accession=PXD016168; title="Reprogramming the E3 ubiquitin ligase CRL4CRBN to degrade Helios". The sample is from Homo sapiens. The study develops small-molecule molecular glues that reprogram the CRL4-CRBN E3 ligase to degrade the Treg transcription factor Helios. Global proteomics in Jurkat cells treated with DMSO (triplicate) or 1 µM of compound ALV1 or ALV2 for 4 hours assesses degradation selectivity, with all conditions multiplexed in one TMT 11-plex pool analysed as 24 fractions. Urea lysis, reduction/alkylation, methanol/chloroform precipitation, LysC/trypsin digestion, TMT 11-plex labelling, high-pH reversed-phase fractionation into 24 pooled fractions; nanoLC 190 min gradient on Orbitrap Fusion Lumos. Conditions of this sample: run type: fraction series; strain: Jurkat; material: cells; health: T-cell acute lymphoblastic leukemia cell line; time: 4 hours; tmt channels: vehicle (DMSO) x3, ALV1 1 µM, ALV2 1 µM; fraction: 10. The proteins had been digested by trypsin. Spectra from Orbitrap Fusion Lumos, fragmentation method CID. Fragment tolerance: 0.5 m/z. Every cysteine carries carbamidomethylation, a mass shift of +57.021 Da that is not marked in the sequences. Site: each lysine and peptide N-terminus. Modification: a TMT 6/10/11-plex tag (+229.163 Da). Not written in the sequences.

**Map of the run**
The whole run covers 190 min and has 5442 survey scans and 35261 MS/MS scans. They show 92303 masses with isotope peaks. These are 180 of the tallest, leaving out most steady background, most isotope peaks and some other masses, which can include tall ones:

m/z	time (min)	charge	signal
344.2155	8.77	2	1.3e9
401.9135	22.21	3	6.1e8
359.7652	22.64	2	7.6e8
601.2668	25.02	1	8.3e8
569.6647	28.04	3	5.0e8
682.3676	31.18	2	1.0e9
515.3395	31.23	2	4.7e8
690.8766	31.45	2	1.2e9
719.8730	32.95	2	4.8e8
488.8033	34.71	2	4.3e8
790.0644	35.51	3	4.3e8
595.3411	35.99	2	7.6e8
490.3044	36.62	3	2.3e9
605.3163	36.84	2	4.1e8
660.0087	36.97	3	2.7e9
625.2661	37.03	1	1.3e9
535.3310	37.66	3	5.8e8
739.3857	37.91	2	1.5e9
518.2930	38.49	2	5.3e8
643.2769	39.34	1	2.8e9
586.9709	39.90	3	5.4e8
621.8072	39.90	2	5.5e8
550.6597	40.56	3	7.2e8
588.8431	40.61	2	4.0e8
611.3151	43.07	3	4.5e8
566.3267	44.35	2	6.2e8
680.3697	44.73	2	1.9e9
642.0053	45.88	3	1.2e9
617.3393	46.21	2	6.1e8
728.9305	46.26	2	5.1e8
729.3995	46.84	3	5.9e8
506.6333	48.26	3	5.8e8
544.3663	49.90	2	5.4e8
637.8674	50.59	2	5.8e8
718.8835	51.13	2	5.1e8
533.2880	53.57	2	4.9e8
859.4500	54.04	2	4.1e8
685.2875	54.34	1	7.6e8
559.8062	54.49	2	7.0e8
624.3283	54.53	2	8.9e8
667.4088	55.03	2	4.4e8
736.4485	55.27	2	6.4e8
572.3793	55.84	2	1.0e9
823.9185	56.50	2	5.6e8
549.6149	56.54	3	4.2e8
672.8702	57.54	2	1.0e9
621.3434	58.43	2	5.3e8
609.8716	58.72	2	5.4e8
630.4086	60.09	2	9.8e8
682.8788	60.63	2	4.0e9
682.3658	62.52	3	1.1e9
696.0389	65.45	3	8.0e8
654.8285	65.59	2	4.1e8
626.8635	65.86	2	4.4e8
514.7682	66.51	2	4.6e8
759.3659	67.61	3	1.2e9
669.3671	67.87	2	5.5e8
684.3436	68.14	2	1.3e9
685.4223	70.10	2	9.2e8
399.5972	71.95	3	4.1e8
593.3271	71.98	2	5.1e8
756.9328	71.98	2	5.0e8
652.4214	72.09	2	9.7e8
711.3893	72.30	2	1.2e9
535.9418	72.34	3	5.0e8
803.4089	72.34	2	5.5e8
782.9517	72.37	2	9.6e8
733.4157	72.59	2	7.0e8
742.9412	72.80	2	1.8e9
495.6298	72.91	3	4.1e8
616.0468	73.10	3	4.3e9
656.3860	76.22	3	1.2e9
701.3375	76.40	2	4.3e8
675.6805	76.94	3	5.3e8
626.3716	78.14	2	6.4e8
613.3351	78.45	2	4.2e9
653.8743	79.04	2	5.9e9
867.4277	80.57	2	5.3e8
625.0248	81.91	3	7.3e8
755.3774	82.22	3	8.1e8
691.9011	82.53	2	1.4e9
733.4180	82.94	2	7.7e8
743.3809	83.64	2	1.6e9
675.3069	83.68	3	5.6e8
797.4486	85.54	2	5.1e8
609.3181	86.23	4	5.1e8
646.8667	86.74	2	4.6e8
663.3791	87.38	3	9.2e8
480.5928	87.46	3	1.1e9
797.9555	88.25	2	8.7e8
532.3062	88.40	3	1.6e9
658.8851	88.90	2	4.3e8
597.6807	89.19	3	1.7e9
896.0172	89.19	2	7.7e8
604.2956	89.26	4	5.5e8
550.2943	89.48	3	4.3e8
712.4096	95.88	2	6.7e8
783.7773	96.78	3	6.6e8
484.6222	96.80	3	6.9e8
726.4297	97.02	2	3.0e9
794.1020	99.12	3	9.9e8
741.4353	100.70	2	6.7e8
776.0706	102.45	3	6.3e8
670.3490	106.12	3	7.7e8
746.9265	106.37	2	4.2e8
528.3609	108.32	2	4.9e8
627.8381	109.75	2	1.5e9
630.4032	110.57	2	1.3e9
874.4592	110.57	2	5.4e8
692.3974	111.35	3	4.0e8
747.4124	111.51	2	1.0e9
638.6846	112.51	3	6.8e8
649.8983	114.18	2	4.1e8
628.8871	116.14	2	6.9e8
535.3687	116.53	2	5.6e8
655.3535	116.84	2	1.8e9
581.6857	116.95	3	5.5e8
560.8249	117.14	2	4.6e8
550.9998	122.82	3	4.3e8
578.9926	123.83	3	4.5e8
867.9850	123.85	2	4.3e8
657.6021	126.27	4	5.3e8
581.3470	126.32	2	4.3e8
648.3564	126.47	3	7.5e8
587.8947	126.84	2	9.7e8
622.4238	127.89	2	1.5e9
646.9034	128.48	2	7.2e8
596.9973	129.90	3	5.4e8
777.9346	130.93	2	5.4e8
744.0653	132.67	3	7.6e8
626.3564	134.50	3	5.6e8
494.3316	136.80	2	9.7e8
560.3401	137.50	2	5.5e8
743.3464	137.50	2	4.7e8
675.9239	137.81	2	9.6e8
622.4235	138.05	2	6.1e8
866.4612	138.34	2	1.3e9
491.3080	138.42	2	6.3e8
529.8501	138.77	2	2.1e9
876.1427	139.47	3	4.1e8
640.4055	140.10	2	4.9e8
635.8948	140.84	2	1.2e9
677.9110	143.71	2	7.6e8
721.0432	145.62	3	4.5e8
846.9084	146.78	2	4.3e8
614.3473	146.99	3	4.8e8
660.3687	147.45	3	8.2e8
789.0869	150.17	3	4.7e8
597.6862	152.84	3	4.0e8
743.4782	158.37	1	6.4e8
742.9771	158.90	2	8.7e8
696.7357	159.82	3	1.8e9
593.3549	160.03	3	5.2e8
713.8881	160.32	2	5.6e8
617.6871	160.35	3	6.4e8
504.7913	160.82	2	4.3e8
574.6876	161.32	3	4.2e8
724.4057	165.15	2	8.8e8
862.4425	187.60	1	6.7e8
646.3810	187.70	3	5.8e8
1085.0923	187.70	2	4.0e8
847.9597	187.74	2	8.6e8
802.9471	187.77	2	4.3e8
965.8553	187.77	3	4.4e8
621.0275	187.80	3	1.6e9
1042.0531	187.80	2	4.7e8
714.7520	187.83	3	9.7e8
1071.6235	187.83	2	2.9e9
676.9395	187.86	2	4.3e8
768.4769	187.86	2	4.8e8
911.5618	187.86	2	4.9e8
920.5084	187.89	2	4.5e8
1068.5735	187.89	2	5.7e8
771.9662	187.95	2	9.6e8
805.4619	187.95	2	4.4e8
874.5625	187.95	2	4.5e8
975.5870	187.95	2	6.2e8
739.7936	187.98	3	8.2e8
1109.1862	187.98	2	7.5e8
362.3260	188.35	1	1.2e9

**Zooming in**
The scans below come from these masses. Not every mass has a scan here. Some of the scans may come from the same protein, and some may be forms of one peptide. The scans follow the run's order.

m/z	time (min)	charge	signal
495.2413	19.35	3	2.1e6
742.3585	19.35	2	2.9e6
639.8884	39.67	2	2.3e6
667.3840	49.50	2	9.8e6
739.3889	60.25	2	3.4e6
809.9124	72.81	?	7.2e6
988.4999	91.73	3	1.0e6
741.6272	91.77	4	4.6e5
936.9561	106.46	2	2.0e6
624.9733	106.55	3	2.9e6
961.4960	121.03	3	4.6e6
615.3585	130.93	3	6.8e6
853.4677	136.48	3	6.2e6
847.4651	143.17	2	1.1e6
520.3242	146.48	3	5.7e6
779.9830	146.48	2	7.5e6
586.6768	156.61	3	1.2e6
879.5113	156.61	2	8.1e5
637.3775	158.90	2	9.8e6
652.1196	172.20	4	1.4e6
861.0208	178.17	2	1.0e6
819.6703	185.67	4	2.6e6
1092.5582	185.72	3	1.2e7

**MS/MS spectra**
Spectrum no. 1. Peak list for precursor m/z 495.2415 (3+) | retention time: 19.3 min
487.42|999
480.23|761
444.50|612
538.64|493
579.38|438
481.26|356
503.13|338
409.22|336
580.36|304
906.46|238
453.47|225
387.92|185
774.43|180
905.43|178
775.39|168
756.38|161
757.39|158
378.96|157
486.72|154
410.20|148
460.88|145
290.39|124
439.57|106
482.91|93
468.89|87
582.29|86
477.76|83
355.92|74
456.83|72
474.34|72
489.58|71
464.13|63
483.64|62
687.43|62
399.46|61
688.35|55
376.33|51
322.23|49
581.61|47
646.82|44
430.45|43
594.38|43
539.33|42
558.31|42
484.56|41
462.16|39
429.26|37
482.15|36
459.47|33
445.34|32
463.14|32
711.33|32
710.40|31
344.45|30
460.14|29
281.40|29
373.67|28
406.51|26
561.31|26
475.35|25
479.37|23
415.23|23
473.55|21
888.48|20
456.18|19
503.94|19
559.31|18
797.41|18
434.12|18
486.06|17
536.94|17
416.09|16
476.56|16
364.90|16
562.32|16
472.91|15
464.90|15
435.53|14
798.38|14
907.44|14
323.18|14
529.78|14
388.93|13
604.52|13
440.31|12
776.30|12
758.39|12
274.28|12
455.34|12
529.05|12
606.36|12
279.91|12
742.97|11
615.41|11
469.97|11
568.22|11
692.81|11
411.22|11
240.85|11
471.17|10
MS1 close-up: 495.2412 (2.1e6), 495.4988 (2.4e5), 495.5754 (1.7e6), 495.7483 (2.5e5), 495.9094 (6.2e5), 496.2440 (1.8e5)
Interpretation: QAEESMVASM(+15.99)R - 99%
Protein: ADP-ribosylation factor GTPase-activating protein 2 (ARFGAP2, Q8N6H7)
Fragment annotation: 290.39: y5^2+ | 322.23: y2 | 378.96: b5-H2O^2+ | 387.92: b5^2+ | 409.22: y3 | 429.26: b2 | 444.50: b6-H2O^2+ | 453.47: b6^2+ | 480.23: y4 | 503.13: b7^2+ | 538.64: b8^2+ | 558.31: b3 | 559.31: b3 M+1 | 561.31: y5-H2O | 579.38: y5 | 687.43: b4 | 710.40: y6 | 756.38: b5-H2O | 774.43: b5 | 905.43: b6

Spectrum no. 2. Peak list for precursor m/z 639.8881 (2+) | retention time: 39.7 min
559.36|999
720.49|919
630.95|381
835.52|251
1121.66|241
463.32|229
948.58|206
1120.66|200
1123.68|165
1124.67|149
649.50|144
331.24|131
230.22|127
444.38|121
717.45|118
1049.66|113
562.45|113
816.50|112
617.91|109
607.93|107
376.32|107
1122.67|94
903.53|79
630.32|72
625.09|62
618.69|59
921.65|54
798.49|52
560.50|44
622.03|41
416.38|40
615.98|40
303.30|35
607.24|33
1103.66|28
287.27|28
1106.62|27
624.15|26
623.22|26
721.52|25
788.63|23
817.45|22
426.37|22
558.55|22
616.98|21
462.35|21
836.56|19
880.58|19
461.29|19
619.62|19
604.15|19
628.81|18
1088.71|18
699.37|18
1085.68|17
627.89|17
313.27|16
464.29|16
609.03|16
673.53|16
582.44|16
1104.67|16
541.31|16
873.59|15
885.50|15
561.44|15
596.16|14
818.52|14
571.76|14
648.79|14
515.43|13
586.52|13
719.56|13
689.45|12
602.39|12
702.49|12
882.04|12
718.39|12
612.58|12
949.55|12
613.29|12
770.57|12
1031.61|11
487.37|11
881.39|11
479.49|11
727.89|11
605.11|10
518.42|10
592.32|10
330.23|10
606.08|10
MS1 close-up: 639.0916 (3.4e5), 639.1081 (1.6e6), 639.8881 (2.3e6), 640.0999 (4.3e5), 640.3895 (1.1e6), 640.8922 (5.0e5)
Interpretation: TIDASVSK - 99%
Protein: Activating transcription factor 7-interacting protein 1 (ATF7IP, Q6VMQ6)
Fragment annotation: 303.30: a1 | 331.24: b1 | 376.32: y1 | 416.38: a2 | 426.37: b2-H2O | 444.38: b2 | 463.32: y2 | 464.29: y2 M+1 | 559.36: b3 | 560.50: b3 M+1 | 562.45: y3 | 630.32: b4 | 630.95: precursor-H2O^2+ | 649.50: y4 | 717.45: b5 | 718.39: b5 M+1 | 720.49: y5 | 721.52: y5 M+1 | 798.49: b6-H2O | 816.50: b6 | 835.52: y6 | 836.56: y6 M+1 | 903.53: b7 | 948.58: y7 | 949.55: y7 M+1

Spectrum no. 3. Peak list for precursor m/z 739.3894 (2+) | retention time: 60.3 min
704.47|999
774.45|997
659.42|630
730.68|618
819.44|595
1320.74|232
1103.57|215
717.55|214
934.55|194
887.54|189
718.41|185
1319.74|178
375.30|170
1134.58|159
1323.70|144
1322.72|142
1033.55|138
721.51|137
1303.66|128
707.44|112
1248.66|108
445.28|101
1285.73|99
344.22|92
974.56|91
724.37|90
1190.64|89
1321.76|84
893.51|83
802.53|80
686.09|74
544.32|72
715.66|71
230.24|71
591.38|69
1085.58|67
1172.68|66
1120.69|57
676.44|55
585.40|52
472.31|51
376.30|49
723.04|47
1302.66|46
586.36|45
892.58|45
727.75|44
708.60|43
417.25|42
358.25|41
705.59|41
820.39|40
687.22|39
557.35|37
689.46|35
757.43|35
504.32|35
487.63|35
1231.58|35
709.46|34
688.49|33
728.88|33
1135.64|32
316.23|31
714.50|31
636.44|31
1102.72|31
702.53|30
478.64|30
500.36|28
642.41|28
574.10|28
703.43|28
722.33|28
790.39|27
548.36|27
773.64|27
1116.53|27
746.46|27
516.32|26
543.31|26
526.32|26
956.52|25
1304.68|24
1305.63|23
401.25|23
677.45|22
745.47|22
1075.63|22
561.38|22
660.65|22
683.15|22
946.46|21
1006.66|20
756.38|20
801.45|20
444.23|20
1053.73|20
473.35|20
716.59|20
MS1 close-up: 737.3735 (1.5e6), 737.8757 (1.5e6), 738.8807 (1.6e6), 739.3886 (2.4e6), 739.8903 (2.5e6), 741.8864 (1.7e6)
Interpretation: NTVDDISESLR - 99%
Protein: Polycystin-2 (PKD2, Q13563)
Fragment annotation: 316.23: a1 | 344.22: b1 | 358.25: y3-NH3 | 375.30: y3 | 376.30: y3 M+1 | 417.25: a2 | 445.28: b2 | 504.32: y4 | 516.32: a3 | 526.32: b3-H2O | 544.32: b3 | 591.38: y5 | 642.41: b4-NH3 | 659.42: b4 | 704.47: y6 | 705.59: y6 M+1 | 730.68: precursor-H2O^2+ | 746.46: a5 | 756.38: b5-H2O | 757.43: b5-NH3 | 774.45: b5 | 801.45: y7-H2O | 802.53: y7-NH3 | 819.44: y7 | 820.39: y7 M+1 | 887.54: b6 | 934.55: y8 | 956.52: b7-H2O | 974.56: b7 | 1033.55: y9 | 1075.63: a8 | 1085.58: b8-H2O | 1103.57: b8 | 1116.53: y10-H2O | 1134.58: y10 | 1135.64: y10 M+1 | 1172.68: b9-H2O | 1190.64: b9 | 1285.73: b10-H2O | 1303.66: b10 | 1304.68: b10 M+1

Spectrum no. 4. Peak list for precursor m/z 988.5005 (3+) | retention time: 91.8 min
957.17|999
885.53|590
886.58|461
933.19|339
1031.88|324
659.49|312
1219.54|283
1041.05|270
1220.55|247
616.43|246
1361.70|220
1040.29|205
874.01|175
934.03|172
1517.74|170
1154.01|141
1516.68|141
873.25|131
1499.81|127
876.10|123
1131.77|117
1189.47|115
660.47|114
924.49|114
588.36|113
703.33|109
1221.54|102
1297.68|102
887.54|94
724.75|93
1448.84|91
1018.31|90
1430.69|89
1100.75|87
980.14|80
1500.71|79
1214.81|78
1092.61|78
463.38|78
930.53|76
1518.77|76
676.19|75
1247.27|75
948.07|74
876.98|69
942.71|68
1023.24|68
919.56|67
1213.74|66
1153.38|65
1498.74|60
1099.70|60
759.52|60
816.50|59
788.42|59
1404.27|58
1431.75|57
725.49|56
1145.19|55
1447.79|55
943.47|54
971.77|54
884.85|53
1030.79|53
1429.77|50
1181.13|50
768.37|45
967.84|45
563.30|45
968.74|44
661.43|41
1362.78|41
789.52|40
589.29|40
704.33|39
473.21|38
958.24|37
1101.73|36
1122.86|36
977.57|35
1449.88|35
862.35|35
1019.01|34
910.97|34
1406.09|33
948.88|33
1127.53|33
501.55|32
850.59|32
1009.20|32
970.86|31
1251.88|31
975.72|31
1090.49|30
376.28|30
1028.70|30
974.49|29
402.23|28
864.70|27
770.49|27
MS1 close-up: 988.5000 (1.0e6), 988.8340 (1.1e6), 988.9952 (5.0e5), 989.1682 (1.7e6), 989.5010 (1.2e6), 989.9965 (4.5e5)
Interpretation: QDDDLNCEPLSPHNITPEPVSK - 99%
Protein: Activating transcription factor 7-interacting protein 1 (ATF7IP, Q6VMQ6)
Fragment annotation: 376.28: y1 | 463.38: y2 | 473.21: b2 | 588.36: b3 | 589.29: b3 M+1 | 659.49: y4 | 660.47: y4 M+1 | 703.33: b4 | 704.33: b4 M+1 | 724.75: y11^2+ | 770.49: y5-H2O | 816.50: b5 | 873.25: y14^2+ | 876.10: b13^2+ | 885.53: y6 | 930.53: b6 | 933.19: b14^2+ | 1040.29: b16^2+ | 1090.49: b7 | 1099.70: y8 | 1213.74: y9 | 1219.54: b8 | 1220.55: b8 M+1 | 1447.79: y11 | 1516.68: b11

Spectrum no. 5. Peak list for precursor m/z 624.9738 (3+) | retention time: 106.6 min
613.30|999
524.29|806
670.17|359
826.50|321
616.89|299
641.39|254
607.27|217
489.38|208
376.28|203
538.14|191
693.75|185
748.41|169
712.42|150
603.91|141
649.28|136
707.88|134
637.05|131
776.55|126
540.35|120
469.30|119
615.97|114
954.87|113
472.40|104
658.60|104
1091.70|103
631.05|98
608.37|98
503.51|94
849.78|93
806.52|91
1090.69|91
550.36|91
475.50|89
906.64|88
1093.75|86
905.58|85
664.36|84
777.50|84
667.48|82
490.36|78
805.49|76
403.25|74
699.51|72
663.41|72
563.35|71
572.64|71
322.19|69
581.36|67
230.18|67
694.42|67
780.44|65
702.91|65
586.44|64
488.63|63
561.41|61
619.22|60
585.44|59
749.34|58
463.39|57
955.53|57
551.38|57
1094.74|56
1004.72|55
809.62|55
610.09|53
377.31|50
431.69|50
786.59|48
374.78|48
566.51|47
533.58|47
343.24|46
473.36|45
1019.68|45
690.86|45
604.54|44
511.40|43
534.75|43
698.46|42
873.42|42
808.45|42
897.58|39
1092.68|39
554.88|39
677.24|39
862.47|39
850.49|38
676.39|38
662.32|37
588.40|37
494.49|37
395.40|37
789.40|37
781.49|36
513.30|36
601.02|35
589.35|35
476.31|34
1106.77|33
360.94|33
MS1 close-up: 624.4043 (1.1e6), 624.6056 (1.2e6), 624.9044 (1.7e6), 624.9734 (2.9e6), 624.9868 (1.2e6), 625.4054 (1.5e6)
Interpretation: CMQVGGNANATAFFR - 99%
Protein: ADP-ribosylation factor GTPase-activating protein 2 (ARFGAP2, Q8N6H7)
Fragment annotation: 322.19: y2 | 469.30: y3 | 524.29: b8^2+ | 540.35: y4 | 563.35: y11^2+ | 603.91: y12-H2O^2+ | 613.30: y12^2+ | 616.89: b10^2+ | 641.39: y5 | 649.28: b3 | 667.48: b11^2+ | 702.91: b12^2+ | 712.42: y6 | 748.41: b4 | 749.34: b4 M+1 | 776.55: b13^2+ | 805.49: b5 | 826.50: y7 | 862.47: b6 | 897.58: y8

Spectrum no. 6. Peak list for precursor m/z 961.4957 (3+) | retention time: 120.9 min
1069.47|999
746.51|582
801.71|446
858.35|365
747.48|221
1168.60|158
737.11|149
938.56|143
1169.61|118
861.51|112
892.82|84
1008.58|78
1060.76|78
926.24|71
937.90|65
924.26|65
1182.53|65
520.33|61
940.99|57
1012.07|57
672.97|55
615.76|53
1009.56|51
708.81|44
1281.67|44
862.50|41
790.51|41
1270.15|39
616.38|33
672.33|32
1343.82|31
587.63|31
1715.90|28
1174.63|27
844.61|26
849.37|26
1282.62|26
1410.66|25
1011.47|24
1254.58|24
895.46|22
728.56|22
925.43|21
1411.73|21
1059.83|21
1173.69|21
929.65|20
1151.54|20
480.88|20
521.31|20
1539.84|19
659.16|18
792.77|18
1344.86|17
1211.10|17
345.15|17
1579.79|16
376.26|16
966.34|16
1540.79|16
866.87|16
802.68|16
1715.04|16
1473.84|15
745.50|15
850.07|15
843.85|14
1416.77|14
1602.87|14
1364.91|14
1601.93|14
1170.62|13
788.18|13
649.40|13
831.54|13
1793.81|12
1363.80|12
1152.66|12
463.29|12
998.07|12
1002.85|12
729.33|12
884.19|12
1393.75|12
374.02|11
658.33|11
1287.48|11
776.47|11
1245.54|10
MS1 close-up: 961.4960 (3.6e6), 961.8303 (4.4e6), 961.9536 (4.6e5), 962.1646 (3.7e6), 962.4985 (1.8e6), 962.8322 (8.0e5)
Interpretation: DKEEVNGIEEICFDPEGSK - 99%
Protein: Activating transcription factor 7-interacting protein 1 (ATF7IP, Q6VMQ6)
Fragment annotation: 520.33: y3 | 521.31: y3 M+1 | 672.33: b8^2+ | 737.11: b9^2+ | 746.51: y5 | 747.48: y5 M+1 | 801.71: b10^2+ | 858.35: b11^2+ | 861.51: y6 | 862.50: y6 M+1 | 937.90: b12^2+ | 1008.58: y7 | 1009.56: y7 M+1 | 1011.47: b13^2+ | 1069.47: b14^2+ | 1151.54: y8-NH3 | 1152.66: y8-NH3 M+1 | 1168.60: y8 | 1169.61: y8 M+1 | 1173.69: b6 | 1281.67: y9 | 1282.62: y9 M+1 | 1343.82: b8 | 1344.86: b8 M+1 | 1410.66: y10 | 1411.73: y10 M+1 | 1601.93: b10 | 1602.87: b10 M+1

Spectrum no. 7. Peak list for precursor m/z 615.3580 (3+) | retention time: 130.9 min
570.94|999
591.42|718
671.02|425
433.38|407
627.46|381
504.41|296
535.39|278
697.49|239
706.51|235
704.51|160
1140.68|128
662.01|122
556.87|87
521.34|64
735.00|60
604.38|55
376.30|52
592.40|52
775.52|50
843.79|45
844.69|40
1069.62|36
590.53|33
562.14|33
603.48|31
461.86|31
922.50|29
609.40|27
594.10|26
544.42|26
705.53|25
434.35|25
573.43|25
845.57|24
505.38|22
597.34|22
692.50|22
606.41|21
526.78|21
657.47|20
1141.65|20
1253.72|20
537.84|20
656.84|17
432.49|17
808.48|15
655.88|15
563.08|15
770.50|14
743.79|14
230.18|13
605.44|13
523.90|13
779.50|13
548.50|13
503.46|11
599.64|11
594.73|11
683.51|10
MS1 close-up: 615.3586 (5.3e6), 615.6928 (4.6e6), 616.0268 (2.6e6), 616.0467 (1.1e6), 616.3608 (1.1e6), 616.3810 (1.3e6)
Interpretation: R(+14.02)GFGFGGFAISAGK - 85%; else something unlisted - 15%
Protein: ATP-dependent RNA helicase DDX42 (DDX42, Q86XP3)
Fragment annotation: 376.30: y1 | 433.38: y2 | 434.35: y2 M+1 | 504.41: y3 | 505.38: y3 M+1 | 535.39: b8^2+ | 570.94: b9^2+ | 573.43: y4-H2O | 591.42: y4 | 604.38: b3 | 605.44: b3 M+1 | 609.40: precursor-H2O^3+ | 627.46: b10^2+ | 662.01: b11-H2O^2+ | 671.02: b11^2+ | 697.49: b12-H2O^2+ | 704.51: y5 | 705.53: y5 M+1 | 706.51: b12^2+ | 735.00: b13^2+ | 775.52: y6 | 808.48: b5 | 1069.62: b8 | 1140.68: b9 | 1141.65: b9 M+1 | 1253.72: b10

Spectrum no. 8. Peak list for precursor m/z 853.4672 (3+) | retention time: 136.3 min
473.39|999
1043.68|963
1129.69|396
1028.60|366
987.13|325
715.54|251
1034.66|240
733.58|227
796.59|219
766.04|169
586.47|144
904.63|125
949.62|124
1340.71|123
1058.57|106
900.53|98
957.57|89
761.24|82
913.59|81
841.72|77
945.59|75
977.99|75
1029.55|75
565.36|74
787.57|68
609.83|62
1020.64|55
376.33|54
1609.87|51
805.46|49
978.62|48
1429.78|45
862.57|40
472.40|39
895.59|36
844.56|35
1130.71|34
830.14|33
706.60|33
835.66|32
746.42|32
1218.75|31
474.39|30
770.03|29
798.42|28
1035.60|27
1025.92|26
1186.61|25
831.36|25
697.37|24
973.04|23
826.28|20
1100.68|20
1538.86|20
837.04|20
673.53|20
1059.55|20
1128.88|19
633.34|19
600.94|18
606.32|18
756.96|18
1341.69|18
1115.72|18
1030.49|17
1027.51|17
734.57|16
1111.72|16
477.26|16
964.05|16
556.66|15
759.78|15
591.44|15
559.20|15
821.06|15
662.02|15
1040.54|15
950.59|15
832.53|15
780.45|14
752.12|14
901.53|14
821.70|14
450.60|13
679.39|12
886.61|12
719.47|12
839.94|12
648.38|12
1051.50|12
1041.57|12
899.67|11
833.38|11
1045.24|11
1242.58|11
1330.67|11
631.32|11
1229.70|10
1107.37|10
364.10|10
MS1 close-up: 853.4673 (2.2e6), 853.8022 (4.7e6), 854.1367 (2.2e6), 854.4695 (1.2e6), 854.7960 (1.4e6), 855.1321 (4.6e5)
Interpretation: VTENNLQTPNPTASEFIPK - 99%
Protein: PAN2-PAN3 deadenylation complex subunit PAN3 (PAN3, Q58A45)
Fragment annotation: 376.33: y1 | 473.39: y2 | 474.39: y2 M+1 | 586.47: y3 | 609.83: y9^2+ | 706.60: y11-H2O^2+ | 715.54: y11^2+ or y4-H2O | 733.58: y4 | 734.57: y4 M+1 | 761.24: b12-H2O^2+ | 766.04: y12^2+ | 770.03: b12^2+ | 787.57: b5 | 796.59: b13-H2O^2+ | 805.46: b13^2+ | 830.14: y13^2+ | 844.56: y5-H2O | 862.57: y5 | 900.53: b6 | 901.53: b6 M+1 | 904.63: b15-H2O^2+ | 913.59: b15^2+ | 949.62: y6 | 950.59: y6 M+1 | 987.13: b16^2+ | 1020.64: y7 | 1028.60: b7 | 1029.55: b7 M+1 | 1034.66: b17-H2O^2+ | 1043.68: b17^2+ | 1129.69: b8 | 1130.71: b8 M+1 | 1218.75: y9 | 1340.71: b10 | 1341.69: b10 M+1 | 1429.78: y11 | 1538.86: b12 | 1609.87: b13

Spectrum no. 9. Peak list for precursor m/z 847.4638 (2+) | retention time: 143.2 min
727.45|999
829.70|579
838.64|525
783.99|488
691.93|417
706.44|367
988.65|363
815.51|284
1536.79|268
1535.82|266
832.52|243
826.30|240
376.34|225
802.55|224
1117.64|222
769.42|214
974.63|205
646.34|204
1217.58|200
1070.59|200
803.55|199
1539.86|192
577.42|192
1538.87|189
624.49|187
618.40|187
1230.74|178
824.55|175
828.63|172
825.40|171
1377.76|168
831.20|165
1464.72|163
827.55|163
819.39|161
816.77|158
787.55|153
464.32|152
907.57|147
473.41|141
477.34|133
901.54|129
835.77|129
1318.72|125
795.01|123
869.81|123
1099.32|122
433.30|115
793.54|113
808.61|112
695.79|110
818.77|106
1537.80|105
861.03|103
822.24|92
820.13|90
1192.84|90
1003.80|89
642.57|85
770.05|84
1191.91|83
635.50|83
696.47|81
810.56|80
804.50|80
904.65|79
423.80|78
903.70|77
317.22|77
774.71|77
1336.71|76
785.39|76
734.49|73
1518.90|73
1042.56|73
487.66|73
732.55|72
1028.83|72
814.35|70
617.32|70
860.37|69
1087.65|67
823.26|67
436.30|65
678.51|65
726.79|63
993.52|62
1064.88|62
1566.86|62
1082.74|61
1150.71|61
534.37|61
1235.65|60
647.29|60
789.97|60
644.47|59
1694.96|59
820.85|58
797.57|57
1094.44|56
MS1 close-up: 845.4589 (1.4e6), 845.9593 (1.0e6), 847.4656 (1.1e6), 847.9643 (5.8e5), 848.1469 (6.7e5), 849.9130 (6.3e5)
Interpretation: SFLESNYFTK - 99%
Protein: Zinc finger C3H1 domain-containing protein (ZFC3H1, O60293)
Fragment annotation: 317.22: b1 | 376.34: y1 | 436.30: a2 | 464.32: b2 | 477.34: y2 | 577.42: b3 | 624.49: y3 | 678.51: a4 | 706.44: b4 | 787.55: y4 | 793.54: b5 | 838.64: precursor-H2O^2+ | 901.54: y5 | 907.57: b6 | 988.65: y6 | 1042.56: a7 | 1070.59: b7 | 1117.64: y7 | 1217.58: b8 | 1230.74: y8 | 1318.72: b9 | 1377.76: y9

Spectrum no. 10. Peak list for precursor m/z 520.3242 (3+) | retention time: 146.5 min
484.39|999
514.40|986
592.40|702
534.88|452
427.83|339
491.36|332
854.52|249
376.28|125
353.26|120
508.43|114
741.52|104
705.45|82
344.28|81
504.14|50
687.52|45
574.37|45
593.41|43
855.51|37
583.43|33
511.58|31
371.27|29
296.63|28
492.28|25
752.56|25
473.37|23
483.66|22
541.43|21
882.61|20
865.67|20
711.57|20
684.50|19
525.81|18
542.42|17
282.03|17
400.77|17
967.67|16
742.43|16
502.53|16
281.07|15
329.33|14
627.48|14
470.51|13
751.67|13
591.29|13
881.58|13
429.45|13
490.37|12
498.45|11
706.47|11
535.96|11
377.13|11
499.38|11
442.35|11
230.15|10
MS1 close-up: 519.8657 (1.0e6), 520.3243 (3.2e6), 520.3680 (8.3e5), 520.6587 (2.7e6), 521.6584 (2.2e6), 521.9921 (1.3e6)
Interpretation: VGAGLGGLLTDK - 99%
Protein: AP-5 complex subunit beta-1 (AP5B1, Q2VPB7)
Fragment annotation: 296.63: y3^2+ | 344.28: y4-H2O^2+ | 353.26: y4^2+ | 371.27: b7^2+ | 376.28: y1 | 377.13: y1 M+1 | 427.83: b8^2+ | 473.37: y2-H2O | 484.39: b9^2+ | 491.36: y2 | 492.28: y2 M+1 | 514.40: b4 | 534.88: b10^2+ | 574.37: y3-H2O | 583.43: b11-H2O^2+ | 592.40: y3 | 593.41: y3 M+1 | 684.50: b6 | 687.52: y4-H2O | 705.45: y4 | 706.47: y4 M+1 | 741.52: b7 | 742.43: b7 M+1 | 854.52: b8 | 855.51: b8 M+1 | 967.67: b9

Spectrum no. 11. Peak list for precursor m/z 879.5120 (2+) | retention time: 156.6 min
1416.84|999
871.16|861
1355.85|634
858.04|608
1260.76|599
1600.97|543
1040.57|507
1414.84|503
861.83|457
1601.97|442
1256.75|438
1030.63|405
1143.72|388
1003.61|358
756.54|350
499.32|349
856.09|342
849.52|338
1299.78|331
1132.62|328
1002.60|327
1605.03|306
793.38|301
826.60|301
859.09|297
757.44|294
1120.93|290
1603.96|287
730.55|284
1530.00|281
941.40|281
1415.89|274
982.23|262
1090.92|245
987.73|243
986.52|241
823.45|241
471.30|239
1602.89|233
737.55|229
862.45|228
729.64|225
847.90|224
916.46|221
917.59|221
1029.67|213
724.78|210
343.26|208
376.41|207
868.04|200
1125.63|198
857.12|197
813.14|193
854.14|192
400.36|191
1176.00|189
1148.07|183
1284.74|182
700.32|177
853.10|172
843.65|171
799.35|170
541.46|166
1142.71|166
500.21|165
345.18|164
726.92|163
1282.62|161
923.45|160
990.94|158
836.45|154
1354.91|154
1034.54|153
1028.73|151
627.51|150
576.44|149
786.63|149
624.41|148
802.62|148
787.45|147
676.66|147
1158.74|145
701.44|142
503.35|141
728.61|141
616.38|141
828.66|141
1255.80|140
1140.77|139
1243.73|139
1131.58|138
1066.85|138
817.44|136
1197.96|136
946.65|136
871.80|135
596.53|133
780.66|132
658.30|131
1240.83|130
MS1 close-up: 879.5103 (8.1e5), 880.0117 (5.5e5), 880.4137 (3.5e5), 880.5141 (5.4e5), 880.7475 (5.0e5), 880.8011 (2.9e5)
Interpretation: LGVQECILLVTQR - 90%
Protein: Rho guanine nucleotide exchange factor 18 (ARHGEF18, Q6ZSZ5)
Fragment annotation: 343.26: b1 | 400.36: b2 | 471.30: a3 | 499.32: b3 | 503.35: y4 | 616.38: y5 | 627.51: b4 | 729.64: y6 | 756.54: b5 | 916.46: b6 | 1002.60: y8 | 1029.67: b7 | 1125.63: b8-NH3 | 1131.58: y9 | 1142.71: b8 | 1255.80: b9 | 1354.91: b10

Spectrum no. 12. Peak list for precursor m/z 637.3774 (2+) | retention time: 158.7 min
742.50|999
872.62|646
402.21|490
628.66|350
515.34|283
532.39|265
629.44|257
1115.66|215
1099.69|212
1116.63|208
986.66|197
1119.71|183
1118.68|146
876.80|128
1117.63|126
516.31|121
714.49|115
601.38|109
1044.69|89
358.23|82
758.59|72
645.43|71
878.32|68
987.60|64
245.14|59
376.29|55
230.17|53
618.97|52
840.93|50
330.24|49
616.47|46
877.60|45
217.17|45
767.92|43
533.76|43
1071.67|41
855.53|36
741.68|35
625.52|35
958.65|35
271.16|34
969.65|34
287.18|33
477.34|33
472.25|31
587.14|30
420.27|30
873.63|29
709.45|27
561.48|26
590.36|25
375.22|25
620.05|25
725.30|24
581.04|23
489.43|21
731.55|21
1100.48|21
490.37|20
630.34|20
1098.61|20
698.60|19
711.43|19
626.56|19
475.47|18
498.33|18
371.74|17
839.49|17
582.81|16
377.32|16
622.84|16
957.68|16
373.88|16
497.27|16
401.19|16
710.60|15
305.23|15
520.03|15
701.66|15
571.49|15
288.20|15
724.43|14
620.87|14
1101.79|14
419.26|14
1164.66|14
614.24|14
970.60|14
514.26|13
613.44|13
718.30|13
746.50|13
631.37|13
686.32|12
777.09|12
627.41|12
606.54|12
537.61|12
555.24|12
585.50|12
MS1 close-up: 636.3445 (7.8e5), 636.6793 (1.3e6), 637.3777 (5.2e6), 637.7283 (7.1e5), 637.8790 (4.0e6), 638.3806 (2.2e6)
Interpretation: GDNLLPFLR - 99%
Protein: Zinc finger C3H1 domain-containing protein (ZFC3H1, O60293)
Fragment annotation: 271.16: y2-NH3 | 287.18: b1 | 402.21: b2 | 515.34: y4-NH3 | 516.31: b3 | 532.39: y4 | 601.38: a4 | 628.66: precursor-H2O^2+ | 645.43: y5 | 714.49: a5 | 742.50: b5 | 758.59: y6 | 855.53: y7-NH3 | 872.62: y7 | 873.63: y7 M+1 | 958.65: a7 | 986.66: b7 | 1071.67: a8 | 1099.69: b8

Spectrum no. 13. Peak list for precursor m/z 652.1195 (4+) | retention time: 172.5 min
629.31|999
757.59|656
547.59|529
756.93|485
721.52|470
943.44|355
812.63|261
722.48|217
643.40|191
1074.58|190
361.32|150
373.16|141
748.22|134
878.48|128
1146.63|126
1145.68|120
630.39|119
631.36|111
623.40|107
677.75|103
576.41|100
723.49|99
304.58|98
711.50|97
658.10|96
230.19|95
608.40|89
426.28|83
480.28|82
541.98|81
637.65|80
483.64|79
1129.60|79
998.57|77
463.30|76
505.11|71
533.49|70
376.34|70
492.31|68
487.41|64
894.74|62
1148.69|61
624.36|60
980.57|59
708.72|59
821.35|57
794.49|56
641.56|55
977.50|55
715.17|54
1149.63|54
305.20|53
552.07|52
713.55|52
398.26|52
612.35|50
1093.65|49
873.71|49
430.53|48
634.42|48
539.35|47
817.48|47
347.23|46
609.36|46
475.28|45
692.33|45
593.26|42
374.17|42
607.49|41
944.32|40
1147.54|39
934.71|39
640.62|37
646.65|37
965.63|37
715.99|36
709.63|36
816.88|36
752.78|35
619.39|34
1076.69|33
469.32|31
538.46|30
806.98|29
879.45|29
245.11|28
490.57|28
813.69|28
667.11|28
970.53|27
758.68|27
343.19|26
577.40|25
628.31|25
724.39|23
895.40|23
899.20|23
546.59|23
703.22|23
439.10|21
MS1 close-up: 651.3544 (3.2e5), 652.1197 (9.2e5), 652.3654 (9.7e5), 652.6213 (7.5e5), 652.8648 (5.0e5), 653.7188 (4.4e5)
Interpretation: LHQLPFQPTPDELHFLSK - 99%
Protein: Microtubule-associated serine/threonine-protein kinase 3 (MAST3, O60307)
Fragment annotation: 304.58: b3^2+ | 343.19: b1 | 361.32: b4^2+ | 376.34: y1 | 463.30: y2 | 480.28: b2 | 547.59: b7^2+ | 576.41: y3 | 577.40: y3 M+1 | 608.40: b3 | 609.36: b3 M+1 | 629.31: y14^3+ | 637.65: b9-H2O^2+ | 658.10: y9^2+ | 677.75: b15^3+ | 721.52: b4 | 722.48: b4 M+1 | 756.93: y11^2+ | 943.44: y14^2+ | 965.63: b6 | 1093.65: b7

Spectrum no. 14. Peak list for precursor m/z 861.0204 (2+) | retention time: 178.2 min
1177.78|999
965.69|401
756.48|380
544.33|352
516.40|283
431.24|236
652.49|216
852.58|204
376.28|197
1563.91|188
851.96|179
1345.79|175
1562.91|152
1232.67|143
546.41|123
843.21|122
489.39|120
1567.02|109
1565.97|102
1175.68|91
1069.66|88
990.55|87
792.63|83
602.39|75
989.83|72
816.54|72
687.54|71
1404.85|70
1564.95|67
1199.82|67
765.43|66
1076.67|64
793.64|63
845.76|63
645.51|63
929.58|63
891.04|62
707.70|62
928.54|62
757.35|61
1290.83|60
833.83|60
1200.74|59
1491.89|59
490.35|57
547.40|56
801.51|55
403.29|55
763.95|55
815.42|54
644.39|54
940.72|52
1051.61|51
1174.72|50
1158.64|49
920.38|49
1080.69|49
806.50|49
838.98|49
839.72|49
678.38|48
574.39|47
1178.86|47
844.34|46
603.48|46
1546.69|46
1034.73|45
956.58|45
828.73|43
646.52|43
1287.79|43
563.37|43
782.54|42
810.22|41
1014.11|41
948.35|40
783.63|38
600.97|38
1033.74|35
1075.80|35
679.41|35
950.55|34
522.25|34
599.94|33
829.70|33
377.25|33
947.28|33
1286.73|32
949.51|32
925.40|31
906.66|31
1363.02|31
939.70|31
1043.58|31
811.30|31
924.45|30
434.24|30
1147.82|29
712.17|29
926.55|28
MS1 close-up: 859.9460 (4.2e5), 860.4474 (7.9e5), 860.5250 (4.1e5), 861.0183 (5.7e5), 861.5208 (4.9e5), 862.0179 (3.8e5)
Interpretation: SNIPDLSIYLK - 99%
Protein: E3 ubiquitin-protein ligase CBL-B (CBLB, Q13191)
Fragment annotation: 376.28: y1 | 377.25: y1 M+1 | 403.29: a2 | 431.24: b2 | 489.39: y2 | 516.40: a3 | 544.33: b3 | 652.49: y3 | 756.48: b5 | 757.35: b5 M+1 | 851.96: precursor-H2O^2+ | 852.58: y5 | 928.54: a7 | 956.58: b7 | 965.69: y6 | 1051.61: b8-H2O | 1069.66: b8 | 1080.69: y7 | 1177.78: y8 | 1178.86: y8 M+1 | 1232.67: b9 | 1290.83: y9 | 1345.79: b10 | 1404.85: y10

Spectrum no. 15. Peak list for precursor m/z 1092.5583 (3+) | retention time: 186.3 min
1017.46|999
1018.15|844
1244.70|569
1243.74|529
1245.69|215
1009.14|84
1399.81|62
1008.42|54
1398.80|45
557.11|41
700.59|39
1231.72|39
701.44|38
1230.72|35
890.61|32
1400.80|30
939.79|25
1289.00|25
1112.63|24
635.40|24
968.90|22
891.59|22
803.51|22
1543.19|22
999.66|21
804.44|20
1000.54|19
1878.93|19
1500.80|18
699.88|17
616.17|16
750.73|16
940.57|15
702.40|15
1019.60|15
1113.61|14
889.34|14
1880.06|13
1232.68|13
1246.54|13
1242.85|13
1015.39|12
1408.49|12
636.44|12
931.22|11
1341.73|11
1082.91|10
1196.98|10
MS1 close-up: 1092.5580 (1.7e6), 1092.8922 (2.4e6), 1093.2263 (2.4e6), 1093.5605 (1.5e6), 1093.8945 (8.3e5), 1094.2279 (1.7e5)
Interpretation: ENLDPSNLMPPPNQTPAPDQPFALSTVR - 90%
Protein: Holocytochrome c-type synthase (HCCS, P53701)
Fragment annotation: 701.44: b4 | 702.40: b4 M+1 | 890.61: y8 | 891.59: y8 M+1 | 939.79: b15^2+ | 968.90: y18^2+ | 999.66: b7 | 1017.46: y19^2+ | 1112.63: b8 | 1113.61: b8 M+1 | 1230.72: y11 | 1243.74: b9 | 1398.80: y13

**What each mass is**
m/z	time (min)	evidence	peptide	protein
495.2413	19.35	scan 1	QAEESMVASM(+15.99)R	ARFGAP2
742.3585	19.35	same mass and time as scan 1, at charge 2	QAEESMVASM(+15.99)R	ARFGAP2
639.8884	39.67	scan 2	TIDASVSK	ATF7IP
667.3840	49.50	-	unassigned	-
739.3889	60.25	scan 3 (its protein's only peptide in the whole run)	NTVDDISESLR	PKD2 (rests on one peptide)
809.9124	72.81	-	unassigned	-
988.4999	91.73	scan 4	QDDDLNCEPLSPHNITPEPVSK	ATF7IP
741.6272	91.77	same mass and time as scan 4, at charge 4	QDDDLNCEPLSPHNITPEPVSK	ATF7IP
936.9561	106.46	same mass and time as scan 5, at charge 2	CMQVGGNANATAFFR	ARFGAP2
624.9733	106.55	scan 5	CMQVGGNANATAFFR	ARFGAP2
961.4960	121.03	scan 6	DKEEVNGIEEICFDPEGSK	ATF7IP
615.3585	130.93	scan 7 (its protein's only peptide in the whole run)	R(+14.02)GFGFGGFAISAGK	DDX42 (rests on one peptide)
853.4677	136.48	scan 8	VTENNLQTPNPTASEFIPK	PAN3
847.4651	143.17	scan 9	SFLESNYFTK	ZFC3H1
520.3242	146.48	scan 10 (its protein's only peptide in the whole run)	VGAGLGGLLTDK	AP5B1 (rests on one peptide)
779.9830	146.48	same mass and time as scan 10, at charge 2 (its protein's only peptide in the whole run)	VGAGLGGLLTDK	AP5B1 (rests on one peptide)
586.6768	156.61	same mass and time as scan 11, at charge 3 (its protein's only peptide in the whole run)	LGVQECILLVTQR	ARHGEF18 (rests on one peptide)
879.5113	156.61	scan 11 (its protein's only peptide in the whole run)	LGVQECILLVTQR	ARHGEF18 (rests on one peptide)
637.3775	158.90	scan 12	GDNLLPFLR	ZFC3H1
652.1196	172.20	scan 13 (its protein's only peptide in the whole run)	LHQLPFQPTPDELHFLSK	MAST3 (rests on one peptide)
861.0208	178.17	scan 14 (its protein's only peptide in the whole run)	SNIPDLSIYLK	CBLB (rests on one peptide)
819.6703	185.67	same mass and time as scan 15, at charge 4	ENLDPSNLMPPPNQTPAPDQPFALSTVR	HCCS
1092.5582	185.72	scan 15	ENLDPSNLMPPPNQTPAPDQPFALSTVR	HCCS

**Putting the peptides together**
- Scans 1 and 5: 2 peptides of ADP-ribosylation factor GTPase-activating protein 2 (ARFGAP2, Q8N6H7). These scans cover residues 79-93 and 265-275 of its 521 residues.
- Scans 2, 4 and 6: 3 peptides of Activating transcription factor 7-interacting protein 1 (ATF7IP, Q6VMQ6). These scans cover residues 67-85, 103-124 and 939-946 of its 1270 residues.
- Scans 9 and 12: 2 peptides of Zinc finger C3H1 domain-containing protein (ZFC3H1, O60293). These scans cover residues 1046-1055 and 1686-1694 of its 1989 residues.